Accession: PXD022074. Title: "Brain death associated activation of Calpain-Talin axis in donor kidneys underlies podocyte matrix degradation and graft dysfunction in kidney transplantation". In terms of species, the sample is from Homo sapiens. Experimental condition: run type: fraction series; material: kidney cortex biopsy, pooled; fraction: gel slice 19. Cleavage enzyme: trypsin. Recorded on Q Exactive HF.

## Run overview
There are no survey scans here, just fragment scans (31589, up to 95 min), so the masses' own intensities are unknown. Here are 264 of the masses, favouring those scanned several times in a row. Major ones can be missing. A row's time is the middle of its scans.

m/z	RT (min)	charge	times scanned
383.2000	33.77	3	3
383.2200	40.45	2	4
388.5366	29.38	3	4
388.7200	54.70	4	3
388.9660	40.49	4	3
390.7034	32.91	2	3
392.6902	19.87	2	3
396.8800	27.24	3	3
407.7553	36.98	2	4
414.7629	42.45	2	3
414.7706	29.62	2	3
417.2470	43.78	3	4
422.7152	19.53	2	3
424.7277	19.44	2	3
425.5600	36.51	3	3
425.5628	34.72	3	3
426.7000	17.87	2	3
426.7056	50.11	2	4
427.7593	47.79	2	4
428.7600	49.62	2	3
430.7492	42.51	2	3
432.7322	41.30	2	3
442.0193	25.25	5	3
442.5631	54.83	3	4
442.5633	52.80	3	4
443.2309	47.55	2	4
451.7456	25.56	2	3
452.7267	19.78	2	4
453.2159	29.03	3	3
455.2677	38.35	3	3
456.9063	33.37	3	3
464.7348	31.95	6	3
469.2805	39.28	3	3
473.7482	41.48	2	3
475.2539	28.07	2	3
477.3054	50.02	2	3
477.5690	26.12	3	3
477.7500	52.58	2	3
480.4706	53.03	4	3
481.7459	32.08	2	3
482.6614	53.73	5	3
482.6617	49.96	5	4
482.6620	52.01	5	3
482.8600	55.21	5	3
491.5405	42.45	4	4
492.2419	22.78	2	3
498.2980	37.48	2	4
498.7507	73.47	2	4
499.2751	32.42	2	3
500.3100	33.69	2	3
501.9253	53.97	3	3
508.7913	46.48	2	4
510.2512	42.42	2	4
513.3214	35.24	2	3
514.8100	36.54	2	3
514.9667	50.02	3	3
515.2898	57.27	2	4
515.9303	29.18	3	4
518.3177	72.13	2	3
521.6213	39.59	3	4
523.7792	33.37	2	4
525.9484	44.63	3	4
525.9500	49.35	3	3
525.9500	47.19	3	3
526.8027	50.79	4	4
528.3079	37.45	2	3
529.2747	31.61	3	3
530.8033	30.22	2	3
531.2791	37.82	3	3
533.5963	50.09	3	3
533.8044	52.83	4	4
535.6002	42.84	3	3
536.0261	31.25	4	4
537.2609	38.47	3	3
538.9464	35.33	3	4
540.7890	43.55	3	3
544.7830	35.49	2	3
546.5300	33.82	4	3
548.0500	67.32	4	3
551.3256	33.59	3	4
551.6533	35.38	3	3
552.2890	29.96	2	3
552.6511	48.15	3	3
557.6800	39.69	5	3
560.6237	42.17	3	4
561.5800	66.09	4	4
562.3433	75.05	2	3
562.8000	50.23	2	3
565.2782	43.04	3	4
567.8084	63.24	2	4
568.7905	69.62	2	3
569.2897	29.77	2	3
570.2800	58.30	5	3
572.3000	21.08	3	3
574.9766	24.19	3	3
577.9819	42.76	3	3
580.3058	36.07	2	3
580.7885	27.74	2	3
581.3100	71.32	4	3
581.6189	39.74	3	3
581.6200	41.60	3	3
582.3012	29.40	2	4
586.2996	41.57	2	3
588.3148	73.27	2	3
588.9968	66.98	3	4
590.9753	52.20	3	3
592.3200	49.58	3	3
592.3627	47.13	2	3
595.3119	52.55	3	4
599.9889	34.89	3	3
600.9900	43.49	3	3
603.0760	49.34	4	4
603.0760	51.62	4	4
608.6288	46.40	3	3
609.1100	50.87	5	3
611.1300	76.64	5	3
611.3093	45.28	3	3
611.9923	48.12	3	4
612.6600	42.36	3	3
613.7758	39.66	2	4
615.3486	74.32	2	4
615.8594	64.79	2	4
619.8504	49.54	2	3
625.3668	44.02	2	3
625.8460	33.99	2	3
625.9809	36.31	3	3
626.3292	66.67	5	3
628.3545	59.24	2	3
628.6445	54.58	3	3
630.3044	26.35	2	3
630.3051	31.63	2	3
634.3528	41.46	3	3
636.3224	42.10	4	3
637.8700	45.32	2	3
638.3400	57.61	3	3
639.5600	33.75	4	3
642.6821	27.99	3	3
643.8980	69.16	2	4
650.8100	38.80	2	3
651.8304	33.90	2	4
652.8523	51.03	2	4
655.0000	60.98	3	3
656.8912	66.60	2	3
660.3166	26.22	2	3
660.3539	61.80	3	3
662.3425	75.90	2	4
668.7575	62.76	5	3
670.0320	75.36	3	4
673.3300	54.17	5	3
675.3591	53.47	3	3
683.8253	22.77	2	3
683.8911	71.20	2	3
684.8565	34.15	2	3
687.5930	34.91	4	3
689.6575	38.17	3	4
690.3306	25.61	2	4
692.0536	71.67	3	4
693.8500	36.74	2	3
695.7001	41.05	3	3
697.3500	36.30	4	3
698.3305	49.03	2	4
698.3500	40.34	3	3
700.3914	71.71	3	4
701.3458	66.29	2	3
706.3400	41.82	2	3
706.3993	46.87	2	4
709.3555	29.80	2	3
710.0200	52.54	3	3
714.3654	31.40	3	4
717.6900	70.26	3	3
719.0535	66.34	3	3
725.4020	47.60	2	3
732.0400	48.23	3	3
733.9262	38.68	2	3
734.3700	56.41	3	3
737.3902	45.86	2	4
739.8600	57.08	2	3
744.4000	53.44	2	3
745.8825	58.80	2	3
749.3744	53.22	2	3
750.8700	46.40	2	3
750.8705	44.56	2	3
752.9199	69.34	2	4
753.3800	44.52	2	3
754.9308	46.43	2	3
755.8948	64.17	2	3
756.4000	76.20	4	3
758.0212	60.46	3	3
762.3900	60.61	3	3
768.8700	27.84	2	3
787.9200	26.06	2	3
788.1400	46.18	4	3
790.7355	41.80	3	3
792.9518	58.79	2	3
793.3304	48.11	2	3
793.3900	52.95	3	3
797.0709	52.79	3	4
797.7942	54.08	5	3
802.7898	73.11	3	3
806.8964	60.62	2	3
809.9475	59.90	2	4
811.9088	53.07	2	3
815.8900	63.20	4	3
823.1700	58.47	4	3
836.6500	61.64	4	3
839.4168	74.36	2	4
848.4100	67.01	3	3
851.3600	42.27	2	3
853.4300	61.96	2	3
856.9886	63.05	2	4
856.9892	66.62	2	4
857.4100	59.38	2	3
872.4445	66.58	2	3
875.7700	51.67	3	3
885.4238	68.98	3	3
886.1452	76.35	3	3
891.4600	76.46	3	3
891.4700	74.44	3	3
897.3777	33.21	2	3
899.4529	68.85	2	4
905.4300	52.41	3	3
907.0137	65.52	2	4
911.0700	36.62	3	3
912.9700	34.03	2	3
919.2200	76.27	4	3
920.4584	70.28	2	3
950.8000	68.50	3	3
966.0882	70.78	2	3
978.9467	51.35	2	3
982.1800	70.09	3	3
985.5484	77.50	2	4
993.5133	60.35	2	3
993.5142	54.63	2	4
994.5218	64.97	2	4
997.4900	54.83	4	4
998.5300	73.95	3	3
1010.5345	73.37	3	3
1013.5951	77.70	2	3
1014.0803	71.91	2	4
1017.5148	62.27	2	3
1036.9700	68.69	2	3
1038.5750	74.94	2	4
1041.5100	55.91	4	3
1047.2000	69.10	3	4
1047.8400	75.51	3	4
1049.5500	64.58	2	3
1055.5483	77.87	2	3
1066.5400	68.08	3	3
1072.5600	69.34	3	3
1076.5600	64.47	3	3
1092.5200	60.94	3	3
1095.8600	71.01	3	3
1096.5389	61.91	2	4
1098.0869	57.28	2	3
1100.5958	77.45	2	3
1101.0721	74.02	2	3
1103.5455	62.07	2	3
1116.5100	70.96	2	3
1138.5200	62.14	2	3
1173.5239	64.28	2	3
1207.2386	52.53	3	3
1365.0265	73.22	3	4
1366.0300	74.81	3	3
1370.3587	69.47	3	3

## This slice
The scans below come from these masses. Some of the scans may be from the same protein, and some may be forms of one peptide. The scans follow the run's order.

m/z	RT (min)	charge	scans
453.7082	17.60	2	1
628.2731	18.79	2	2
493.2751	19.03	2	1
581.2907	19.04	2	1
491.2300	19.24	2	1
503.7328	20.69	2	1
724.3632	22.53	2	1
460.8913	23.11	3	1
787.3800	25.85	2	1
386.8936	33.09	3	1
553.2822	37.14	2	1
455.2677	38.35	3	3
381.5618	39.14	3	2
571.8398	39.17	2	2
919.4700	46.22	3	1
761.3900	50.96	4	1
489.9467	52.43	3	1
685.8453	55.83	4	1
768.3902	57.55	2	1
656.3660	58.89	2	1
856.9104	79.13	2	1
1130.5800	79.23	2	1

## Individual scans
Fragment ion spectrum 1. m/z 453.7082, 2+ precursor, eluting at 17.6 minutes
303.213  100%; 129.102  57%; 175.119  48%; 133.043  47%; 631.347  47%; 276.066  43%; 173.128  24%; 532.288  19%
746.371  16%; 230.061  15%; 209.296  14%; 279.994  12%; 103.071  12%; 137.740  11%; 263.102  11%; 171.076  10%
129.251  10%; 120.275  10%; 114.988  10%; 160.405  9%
Proposed peptides:
1) C[Carbamidomethyl]DVNDKR, high, 99%
Peaks accounted for:
y1 175.119
y2 303.213
y4 532.288
y5 631.347
y6 746.371
b2 276.066
a1 133.043

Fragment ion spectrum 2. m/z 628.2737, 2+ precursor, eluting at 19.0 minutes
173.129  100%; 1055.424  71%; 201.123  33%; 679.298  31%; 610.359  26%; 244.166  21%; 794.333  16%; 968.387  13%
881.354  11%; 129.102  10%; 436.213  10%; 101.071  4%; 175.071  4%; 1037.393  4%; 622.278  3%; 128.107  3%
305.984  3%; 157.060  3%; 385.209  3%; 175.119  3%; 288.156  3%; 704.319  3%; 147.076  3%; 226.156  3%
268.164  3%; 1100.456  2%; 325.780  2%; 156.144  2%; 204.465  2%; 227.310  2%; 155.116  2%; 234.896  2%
Proposed peptides:
1) TVSSSN[Deamidated]GGESSSR, high, 99%
Peaks accounted for:
y1 175.119
y4 436.213
y6 622.278
y7 679.298
y8 794.333
y9 881.354
y10 968.387
y11 1055.424
b2 201.123
b3 288.156
y11-H2O 1037.393
a2 173.129
internal SS-CO 147.076
internal SS-H2O 157.060
internal SS 175.071

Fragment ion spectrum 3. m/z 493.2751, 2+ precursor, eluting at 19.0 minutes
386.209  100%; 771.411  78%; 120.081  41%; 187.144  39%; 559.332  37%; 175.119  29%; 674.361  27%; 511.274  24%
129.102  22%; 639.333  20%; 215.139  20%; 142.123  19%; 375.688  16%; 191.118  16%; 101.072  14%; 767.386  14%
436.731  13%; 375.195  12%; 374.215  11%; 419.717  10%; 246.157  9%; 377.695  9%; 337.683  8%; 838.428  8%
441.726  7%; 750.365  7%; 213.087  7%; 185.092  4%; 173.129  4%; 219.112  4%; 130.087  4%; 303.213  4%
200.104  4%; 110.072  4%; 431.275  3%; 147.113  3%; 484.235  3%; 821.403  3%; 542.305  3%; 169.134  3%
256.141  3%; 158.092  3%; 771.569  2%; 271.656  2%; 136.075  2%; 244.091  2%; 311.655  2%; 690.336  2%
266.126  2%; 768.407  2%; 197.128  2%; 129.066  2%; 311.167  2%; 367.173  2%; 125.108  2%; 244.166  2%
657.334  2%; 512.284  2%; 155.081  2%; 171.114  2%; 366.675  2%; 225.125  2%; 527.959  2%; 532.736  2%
Proposed peptides:
1) ITPDQQKR, high, 99%
Peaks accounted for:
y1 175.119
y2 303.213
y3 431.275
y4 559.332
y5 674.361
y5 2+ 337.683
y6 771.411
y6 2+ 386.209
y7 2+ 436.731
b2 215.139
y1-NH3 158.092
y4-NH3 542.305
y4-NH3 2+ 271.656
y5-NH3 657.334
y6-NH3 2+ 377.695
b2-H2O 197.128
a2 187.144
internal PD-CO 185.092
internal PD 213.087
internal DQ 244.091
immonium Q 101.072

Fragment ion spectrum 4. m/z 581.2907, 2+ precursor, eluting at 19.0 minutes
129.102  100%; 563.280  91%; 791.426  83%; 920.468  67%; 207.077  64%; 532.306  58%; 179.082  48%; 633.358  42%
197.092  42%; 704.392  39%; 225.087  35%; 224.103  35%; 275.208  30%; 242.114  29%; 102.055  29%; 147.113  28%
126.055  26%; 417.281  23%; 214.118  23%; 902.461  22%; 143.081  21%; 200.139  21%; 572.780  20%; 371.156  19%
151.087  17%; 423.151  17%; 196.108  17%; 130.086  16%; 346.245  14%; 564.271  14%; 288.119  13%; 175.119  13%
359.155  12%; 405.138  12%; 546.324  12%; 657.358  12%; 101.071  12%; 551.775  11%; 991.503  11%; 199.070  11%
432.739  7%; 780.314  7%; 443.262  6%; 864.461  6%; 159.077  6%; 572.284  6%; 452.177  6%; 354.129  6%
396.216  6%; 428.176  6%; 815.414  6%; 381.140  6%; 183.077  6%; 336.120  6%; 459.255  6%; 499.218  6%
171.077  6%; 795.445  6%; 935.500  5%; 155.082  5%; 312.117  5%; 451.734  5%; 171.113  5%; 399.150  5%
Proposed peptides:
1) [Acetyl]-QAESASEAAKK, fairly high, 85%
Peaks accounted for:
y1 147.113
y2 275.208
y3 346.245
y4 417.281
y5 546.324
y6 633.358
y7 704.392
y8 791.426
y8 2+ 396.216
y9 920.468
y10 991.503
b1 171.077
b2 242.114
b3 371.156
y1-H2O 129.102
y1-NH3 130.086
y9-H2O 902.461
y9-H2O 2+ 451.734
b2-H2O 224.103
b2-NH3 225.087
b3-NH3 354.129
a1 143.081
a2 214.118
parent-H2O 2+ 572.284
parent-NH3 2+ 572.780
internal SA 159.077
internal AK 200.139
internal AES 288.119
internal AESA 359.155
immonium Q 101.071
immonium E 102.055

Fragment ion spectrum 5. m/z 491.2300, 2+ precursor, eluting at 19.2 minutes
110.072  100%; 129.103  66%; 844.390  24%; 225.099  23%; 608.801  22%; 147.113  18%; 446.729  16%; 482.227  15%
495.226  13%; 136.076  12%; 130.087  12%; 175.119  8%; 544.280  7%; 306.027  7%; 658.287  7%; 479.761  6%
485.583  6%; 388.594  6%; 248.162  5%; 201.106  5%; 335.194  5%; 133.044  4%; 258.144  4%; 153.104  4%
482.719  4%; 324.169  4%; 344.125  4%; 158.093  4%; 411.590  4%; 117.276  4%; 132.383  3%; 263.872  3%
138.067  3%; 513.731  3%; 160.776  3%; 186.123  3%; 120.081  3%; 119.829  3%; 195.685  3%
Proposed peptides:
1) HSVYC[Carbamidomethyl]STK, high, 99%
Peaks accounted for:
y1 147.113
y2 248.162
y3 335.194
y4 495.226
y5 658.287
y7 844.390
b2 225.099
b3 324.169
y1-H2O 129.103
y1-NH3 130.087
parent-H2O 2+ 482.227
parent-NH3 2+ 482.719
immonium H 110.072
immonium C(cam) 133.044
immonium Y 136.076

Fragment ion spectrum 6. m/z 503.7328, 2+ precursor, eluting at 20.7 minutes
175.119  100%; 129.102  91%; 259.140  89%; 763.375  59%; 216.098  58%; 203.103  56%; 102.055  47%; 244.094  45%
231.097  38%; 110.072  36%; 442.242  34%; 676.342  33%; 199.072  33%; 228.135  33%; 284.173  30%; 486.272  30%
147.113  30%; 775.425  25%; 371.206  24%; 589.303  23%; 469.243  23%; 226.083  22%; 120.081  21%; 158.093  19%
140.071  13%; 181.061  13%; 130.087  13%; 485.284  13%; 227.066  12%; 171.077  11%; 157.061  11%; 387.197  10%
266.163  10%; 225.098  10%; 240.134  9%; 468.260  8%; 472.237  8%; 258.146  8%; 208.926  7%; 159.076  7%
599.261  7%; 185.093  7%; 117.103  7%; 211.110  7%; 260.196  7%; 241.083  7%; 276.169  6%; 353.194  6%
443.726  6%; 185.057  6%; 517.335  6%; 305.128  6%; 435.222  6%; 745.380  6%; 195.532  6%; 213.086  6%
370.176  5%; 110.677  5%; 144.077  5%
Proposed peptides:
1) NESSFASHK, high, 99%
Peaks accounted for:
y1 147.113
y2 284.173
y3 371.206
y4 442.242
y6 676.342
y7 763.375
b2 244.094
y1-H2O 129.102
y1-NH3 130.087
y2-H2O 266.163
y3-H2O 353.194
b2-H2O 226.083
b2-NH3 227.066
a2 216.098
immonium E 102.055
immonium H 110.072
immonium F 120.081

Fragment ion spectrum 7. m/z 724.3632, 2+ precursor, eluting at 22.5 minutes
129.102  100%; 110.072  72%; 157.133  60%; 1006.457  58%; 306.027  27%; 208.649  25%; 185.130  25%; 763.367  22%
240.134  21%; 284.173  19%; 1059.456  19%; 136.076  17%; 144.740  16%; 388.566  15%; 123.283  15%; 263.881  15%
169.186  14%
Proposed peptides:
1) ALEKNESSFASHK, fairly high, 90%
Peaks accounted for:
y2 284.173
y7 763.367
y9 1006.457
b2 185.130
y1-H2O 129.102
a2 157.133
immonium H 110.072

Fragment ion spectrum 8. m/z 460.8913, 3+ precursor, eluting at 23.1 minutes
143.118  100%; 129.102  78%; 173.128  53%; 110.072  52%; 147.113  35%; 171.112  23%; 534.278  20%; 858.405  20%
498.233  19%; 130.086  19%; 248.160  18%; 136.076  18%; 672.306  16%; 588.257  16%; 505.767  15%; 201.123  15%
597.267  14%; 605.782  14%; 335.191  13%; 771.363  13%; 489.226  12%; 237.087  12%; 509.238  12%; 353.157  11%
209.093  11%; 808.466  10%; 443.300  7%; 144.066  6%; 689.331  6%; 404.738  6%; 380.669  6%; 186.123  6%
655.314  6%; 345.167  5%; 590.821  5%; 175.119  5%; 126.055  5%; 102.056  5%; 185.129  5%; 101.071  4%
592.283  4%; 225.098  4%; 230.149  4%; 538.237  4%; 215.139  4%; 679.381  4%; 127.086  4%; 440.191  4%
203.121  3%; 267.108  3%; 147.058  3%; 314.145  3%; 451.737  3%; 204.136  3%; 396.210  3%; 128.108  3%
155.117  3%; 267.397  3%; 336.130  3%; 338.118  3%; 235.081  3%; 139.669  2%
Relative to scan 5, the neutral mass is about 399.21 Da heavier. The peaks in common include that scan's y1, y2 and y3.
Proposed peptides:
1) AVTNHSVYC[Propionamide]STK, fairly high, 90%
Peaks accounted for:
y1 147.113
y2 248.160
y3 335.191
y4 509.238
y5 672.306
y6 771.363
y7 858.405
y8 2+ 498.233
y10 2+ 605.782
y11 2+ 655.314
b2 171.112
y1-H2O 129.102
y1-NH3 130.086
y2-H2O 230.149
y8-H2O 2+ 489.226
y10-NH3 2+ 597.267
b6-H2O 592.283
a2 143.118
internal VT-CO 173.128
internal VT 201.123
internal HS 225.098
internal YC[Propionamide] 338.118
internal TNH 353.157
internal TNHS 440.191
immonium H 110.072
immonium Y 136.076

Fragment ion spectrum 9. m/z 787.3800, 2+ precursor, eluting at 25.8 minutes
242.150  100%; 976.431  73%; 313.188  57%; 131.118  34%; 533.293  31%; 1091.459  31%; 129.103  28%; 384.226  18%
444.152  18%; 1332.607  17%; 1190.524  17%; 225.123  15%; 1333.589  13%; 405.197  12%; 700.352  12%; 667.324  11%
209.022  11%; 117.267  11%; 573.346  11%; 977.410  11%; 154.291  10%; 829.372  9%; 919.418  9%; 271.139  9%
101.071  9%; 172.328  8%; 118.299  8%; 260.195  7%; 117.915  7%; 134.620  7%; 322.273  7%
Proposed peptides:
1) LQAAVDGPMDK[Carbamyl]KEE, low, 55%
2) LQAAVDGPMDKK[Carbamyl]EE, very low, 5%
Localization is not certain.
Peaks accounted for under the best match:
y3 405.197
y7 919.418
y8 976.431
y9 1091.459
y10 1190.524
y12 1332.607
b2 242.150
b3 313.188
b4 384.226
b2-NH3 225.123
internal QAA 271.139
immonium Q 101.071

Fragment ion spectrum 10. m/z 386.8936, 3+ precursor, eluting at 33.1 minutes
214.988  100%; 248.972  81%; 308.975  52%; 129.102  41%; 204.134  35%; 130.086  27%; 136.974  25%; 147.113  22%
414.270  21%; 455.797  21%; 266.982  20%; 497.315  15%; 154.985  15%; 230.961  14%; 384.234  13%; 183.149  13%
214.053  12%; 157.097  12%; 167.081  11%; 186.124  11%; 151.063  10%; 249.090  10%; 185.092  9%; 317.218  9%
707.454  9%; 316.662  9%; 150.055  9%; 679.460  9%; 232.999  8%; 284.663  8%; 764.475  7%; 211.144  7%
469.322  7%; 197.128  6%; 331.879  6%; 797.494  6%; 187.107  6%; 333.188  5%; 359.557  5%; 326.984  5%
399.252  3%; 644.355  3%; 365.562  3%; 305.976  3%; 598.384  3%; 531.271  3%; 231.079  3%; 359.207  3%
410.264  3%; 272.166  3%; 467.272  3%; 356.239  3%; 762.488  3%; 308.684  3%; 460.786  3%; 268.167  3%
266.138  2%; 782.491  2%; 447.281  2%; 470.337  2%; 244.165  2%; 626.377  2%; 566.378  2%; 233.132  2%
Proposed peptides:
1) TM[Oxidation]LNRIPLGK, high, 99%
Peaks accounted for:
y1 147.113
y2 204.134
y3 317.218
y4 414.270
y7 797.494
y7 2+ 399.252
y8 2+ 455.797
b2 249.090
b5 2+ 316.662
y1-H2O 129.102
y1-NH3 130.086
y2-H2O 186.124
y2-NH3 187.107
y8-NH3 2+ 447.281
b2-CH4SO 185.092
b2-H2O 231.079
parent-CH4SO 3+ 365.562
internal PLG 268.167
internal LNR 384.234
internal LNRI 497.315
internal M[Oxidation]LNR 531.271

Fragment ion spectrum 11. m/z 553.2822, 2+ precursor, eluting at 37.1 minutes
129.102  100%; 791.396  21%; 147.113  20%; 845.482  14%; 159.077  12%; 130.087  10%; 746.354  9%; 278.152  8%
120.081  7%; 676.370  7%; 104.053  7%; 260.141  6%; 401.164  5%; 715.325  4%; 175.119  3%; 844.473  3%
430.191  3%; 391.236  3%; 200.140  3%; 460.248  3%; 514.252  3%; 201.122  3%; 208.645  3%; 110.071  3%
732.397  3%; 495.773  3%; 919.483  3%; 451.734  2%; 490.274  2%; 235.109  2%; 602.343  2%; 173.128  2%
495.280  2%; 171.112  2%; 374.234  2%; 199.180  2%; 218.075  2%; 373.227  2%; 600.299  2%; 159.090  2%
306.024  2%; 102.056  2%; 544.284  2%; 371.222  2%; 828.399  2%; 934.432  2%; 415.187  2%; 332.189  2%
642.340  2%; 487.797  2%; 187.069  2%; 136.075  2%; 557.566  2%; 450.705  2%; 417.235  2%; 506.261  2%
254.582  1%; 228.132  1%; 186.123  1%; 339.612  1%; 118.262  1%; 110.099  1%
Proposed peptides:
1) DAKDAVDLMK, high, 99%
Peaks accounted for:
y1 147.113
y2 278.152
y3 391.236
y4 506.261
y6 676.370
y7 791.396
y8 919.483
y8 2+ 460.248
y9 2+ 495.773
b2 187.069
b4 430.191
b6 600.299
b7 715.325
b8 828.399
y1-H2O 129.102
y1-NH3 130.087
y2-H2O 260.141
y3-H2O 373.227
y8-NH3 2+ 451.734
a2 159.077
parent-H2O 2+ 544.284
internal DAVD 401.164
immonium M 104.053

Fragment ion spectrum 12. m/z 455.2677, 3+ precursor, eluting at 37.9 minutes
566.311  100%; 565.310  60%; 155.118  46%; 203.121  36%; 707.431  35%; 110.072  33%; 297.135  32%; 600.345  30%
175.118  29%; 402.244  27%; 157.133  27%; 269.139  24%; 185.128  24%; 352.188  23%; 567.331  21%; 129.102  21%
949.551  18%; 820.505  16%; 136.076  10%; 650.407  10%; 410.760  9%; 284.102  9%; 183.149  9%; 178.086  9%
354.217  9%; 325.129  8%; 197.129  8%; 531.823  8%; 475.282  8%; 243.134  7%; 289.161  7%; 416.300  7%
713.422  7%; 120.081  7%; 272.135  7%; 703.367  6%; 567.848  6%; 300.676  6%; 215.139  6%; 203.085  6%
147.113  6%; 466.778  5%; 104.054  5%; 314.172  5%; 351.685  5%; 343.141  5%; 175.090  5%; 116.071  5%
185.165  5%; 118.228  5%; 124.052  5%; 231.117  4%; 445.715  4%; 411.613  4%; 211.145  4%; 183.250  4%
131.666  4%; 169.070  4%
Proposed peptides:
1) VMALELGPHKIR, high, 99%
Peaks accounted for:
y1 175.118
y3 416.300
y5 650.407
y6 707.431
y6 2+ 354.217
y7 820.505
y7 2+ 410.760
y8 949.551
y8 2+ 475.282
y9 2+ 531.823
b2 231.117
y7-NH3 2+ 402.244
a2 203.121
internal ALE 314.172
immonium M 104.054
immonium H 110.072

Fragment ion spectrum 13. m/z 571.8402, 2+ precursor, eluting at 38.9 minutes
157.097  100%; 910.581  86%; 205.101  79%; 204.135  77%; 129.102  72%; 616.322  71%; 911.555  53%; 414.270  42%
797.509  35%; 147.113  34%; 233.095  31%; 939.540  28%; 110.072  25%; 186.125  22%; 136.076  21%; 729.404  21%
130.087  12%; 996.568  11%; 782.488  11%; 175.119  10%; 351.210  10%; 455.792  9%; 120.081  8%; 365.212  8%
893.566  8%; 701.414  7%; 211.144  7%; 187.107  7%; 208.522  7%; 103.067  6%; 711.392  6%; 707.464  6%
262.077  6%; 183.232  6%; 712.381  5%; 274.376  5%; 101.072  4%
Relative to scan 10, the neutral mass is about 15.99 Da lighter. The peaks in common include that scan's y1, y2, y4, y7 and y8 2+. Moved by the same mass: that scan's b2 to 233.095.
Proposed peptides:
1) TMLNRIPLGK, high, 99%
Peaks accounted for:
y1 147.113
y2 204.135
y4 414.270
y7 797.509
y8 910.581
y8 2+ 455.792
b2 233.095
b5 616.322
b6 729.404
b6 2+ 365.212
b8 939.540
b9 996.568
y1-H2O 129.102
y1-NH3 130.087
y2-H2O 186.125
y2-NH3 187.107
y8-NH3 893.566
b6-H2O 711.392
b6-NH3 712.381
a2 205.101
a6 701.414
a8 911.555
internal IP 211.144

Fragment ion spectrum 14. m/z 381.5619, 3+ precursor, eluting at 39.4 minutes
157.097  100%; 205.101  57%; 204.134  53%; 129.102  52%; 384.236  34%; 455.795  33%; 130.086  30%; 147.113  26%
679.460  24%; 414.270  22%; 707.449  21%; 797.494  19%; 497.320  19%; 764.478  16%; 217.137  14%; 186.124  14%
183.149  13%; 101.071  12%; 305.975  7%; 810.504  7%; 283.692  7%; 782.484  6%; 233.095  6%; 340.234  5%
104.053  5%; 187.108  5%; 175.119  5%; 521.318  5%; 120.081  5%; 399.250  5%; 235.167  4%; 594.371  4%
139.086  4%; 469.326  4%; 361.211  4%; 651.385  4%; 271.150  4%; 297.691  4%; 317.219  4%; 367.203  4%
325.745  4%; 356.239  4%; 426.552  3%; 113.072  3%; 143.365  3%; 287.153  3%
Same neutral mass as scan 13, in a different charge state and at about the same time. The peaks in common include scan 13's b2, y1, y2, y4, y7 and y8 2+.
Proposed peptides:
1) TMLNRIPLGK, high, 99%
Peaks accounted for:
y1 147.113
y2 204.134
y3 317.219
y4 414.270
y7 797.494
y7 2+ 399.250
y8 2+ 455.795
y9 2+ 521.318
b2 233.095
y1-H2O 129.102
y1-NH3 130.086
y2-H2O 186.124
y2-NH3 187.108
a2 205.101
internal LNR 384.236
internal LNRI 497.320
immonium M 104.053

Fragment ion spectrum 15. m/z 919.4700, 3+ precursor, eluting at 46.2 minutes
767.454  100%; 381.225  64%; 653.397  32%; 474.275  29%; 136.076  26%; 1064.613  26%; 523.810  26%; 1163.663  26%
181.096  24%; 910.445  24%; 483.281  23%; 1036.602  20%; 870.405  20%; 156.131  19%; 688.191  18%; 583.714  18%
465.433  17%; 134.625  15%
Proposed peptides:
1) IRVNAVNPTVVM[Oxidation]TSMGQATWSDPHK picked at isotope +1, low, 45%
2) IRVNAVNPTVVMTSM[Oxidation]GQATWSDPHK picked at isotope +1, low, 40%
Localization is not certain.
Peaks accounted for under the best match:
y3 381.225
y7 870.405
b6 653.397
b7 767.454
b9 2+ 483.281
b10 1064.613
b9-H2O 2+ 474.275
b10-H2O 2+ 523.810

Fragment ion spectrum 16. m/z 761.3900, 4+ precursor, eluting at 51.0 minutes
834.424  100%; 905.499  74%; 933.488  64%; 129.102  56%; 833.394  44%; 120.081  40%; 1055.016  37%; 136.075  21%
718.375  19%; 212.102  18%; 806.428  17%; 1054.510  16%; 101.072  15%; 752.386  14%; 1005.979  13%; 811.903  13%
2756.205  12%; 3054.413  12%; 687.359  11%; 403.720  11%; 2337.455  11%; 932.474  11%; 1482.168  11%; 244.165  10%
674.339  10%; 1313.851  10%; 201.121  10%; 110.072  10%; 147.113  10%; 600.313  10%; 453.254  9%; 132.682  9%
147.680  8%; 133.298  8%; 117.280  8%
Proposed peptides: unassigned

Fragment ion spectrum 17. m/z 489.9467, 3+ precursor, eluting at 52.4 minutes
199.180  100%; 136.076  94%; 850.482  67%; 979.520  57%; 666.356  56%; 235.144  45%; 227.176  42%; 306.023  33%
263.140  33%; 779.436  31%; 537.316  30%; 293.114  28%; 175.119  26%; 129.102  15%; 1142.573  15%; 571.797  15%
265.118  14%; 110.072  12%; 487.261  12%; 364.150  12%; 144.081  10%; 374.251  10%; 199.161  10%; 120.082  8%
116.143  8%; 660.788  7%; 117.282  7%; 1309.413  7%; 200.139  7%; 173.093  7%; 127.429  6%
Proposed peptides:
1) LLVYEALEYAKR, high, 99%
Peaks accounted for:
y1 175.119
y3 374.251
y4 537.316
y5 666.356
y6 779.436
y7 850.482
y8 979.520
y9 1142.573
y9 2+ 571.797
b2 227.176
a2 199.180
internal AK 200.139
internal VY-CO 235.144
internal VY 263.140
internal YE-CO 265.118
internal YE 293.114
internal YEA 364.150
immonium Y 136.076

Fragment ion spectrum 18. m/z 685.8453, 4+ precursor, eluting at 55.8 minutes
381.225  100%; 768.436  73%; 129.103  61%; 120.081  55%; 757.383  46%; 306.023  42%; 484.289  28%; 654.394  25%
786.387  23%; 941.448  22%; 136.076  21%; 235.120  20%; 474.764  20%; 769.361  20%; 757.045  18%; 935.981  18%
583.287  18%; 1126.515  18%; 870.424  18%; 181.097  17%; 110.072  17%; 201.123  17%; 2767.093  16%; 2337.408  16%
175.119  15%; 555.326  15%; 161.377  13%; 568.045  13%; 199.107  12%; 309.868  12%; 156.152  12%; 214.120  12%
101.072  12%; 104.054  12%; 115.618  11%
Proposed peptides:
1) IRVN[Deamidated]AVNPTVVMTSMGQATWSDPHK, fairly high, 85%
Peaks accounted for:
y3 381.225
y5 583.287
y6 769.361
y8 941.448
b4 484.289
b5 555.326
b6 654.394
b7 768.436
b18 2+ 935.981
y1-H2O 129.103
b9-H2O 2+ 474.764
internal PT-H2O 181.097
internal PT 199.107
internal TV 201.123
internal VN 214.120
internal PH 235.120
immonium Q 101.072
immonium M 104.054
immonium H 110.072

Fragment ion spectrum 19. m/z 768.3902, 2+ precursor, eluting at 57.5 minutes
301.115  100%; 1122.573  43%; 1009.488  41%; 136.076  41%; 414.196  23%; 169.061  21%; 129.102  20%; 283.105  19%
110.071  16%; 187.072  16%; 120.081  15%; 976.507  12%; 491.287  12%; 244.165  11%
Proposed peptides:
1) DGQLLPSSNYSNIK, low, 60%
Peaks accounted for:
y9 1009.488
y10 1122.573
b3 301.115
b4 414.196
y1-H2O 129.102
b3-H2O 283.105
immonium Y 136.076

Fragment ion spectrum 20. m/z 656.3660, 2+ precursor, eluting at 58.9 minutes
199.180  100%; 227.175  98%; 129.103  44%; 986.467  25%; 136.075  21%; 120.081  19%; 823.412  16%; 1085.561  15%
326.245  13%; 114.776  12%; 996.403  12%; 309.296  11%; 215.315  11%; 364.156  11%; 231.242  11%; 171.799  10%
Compared with scan 17, the neutral mass is about 156.10 Da lighter. Recurring here: scan 17's b2. Moved by the same mass: that scan's y8 to 823.412 (y7 here), y9 to 986.467 (y8 here).
Proposed peptides:
1) LLVYEALEYAK, fairly high, 90%
Peaks accounted for:
y7 823.412
y8 986.467
y9 1085.561
b2 227.175
b3 326.245
y1-H2O 129.103
a2 199.180
immonium Y 136.075

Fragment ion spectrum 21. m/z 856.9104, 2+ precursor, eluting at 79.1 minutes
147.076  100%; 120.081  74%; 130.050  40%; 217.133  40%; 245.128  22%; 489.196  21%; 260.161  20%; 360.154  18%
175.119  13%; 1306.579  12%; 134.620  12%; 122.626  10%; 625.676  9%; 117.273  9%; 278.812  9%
Proposed peptides:
1) [Delta:H(2)C(2)]-FADEFNKLAEDFLQ, low, 40%
Peaks accounted for:
y1 147.076
y2 260.161
b2 245.128
b3 360.154
b4 489.196
y1-NH3 130.050
a2 217.133
immonium F 120.081

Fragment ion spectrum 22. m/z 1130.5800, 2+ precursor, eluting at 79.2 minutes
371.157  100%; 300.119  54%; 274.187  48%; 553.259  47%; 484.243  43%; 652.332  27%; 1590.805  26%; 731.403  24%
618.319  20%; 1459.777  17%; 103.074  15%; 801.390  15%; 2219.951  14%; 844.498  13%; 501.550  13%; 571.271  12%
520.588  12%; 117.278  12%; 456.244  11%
Proposed peptides:
1) [Delta:H(2)C(2)]-TGDAISVMSEVAQTLLTQDVR, fairly high, 90%
Peaks accounted for:
y2 274.187
y5 618.319
y6 731.403
y7 844.498
y13 1459.777
y14 1590.805
b3 300.119
b4 371.157
b5 484.243
b6 571.271
b8 801.390
b6-H2O 553.259
b7-H2O 652.332
a5 456.244

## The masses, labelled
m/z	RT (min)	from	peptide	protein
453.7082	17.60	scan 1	C[Carbamidomethyl]DVNDKR	RAB8A
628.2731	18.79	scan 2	TVSSSN[Deamidated]GGESSSR	PCNP
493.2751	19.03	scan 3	ITPDQQKR	RAB8A
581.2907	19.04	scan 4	[Acetyl]-QAESASEAAKK	BCAP31
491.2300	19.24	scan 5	HSVYC[Carbamidomethyl]STK	DCXR
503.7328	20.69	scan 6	NESSFASHK	RMDN1
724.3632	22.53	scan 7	ALEKNESSFASHK	RMDN1
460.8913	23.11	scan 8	AVTNHSVYC[Propionamide]STK	DCXR
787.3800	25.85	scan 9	LQAAVDGPMDK[Carbamyl]KEE (uncertain)	BCAP31, if the peptide is right
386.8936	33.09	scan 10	TM[Oxidation]LNRIPLGK	DCXR
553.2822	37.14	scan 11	DAKDAVDLMK	BPHL
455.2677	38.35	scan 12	VMALELGPHKIR	DCXR
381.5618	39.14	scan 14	TMLNRIPLGK	DCXR
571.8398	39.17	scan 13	TMLNRIPLGK	DCXR
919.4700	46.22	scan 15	IRVNAVNPTVVM[Oxidation]TSMGQATWSDPHK picked at isotope +1 (site uncertain)	DCXR
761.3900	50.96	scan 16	unknown	-
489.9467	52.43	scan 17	LLVYEALEYAKR	RMDN1
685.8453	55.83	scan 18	IRVN[Deamidated]AVNPTVVMTSMGQATWSDPHK	DCXR
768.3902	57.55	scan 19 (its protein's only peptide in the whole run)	DGQLLPSSNYSNIK (uncertain)	NCAM1, if the peptide is right (rests on one peptide)
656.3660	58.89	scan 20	LLVYEALEYAK	RMDN1
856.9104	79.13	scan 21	[Delta:H(2)C(2)]-FADEFNKLAEDFLQ (only a guess)	BPHL, if the peptide is right
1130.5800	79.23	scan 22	[Delta:H(2)C(2)]-TGDAISVMSEVAQTLLTQDVR	AGPAT1

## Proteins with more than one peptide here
- Scans 1 and 3: 2 peptides of Ras-related protein Rab-8A (RAB8A, P61006). These scans cover residues 123-129 and 191-198 of its 207 residues.
- Scans 5, 8, 10, 12, 13, 14, 15 and 18: 5 peptides of L-xylulose reductase (DCXR, Q7Z4W1). These scans cover residues 142-153, 162-196 and 199-208 of its 244 residues.
- Scans 6, 7, 17 and 20: 4 peptides of Regulator of microtubule dynamics protein 1 (RMDN1, Q96DB5). These scans cover residues 141-165 of its 314 residues.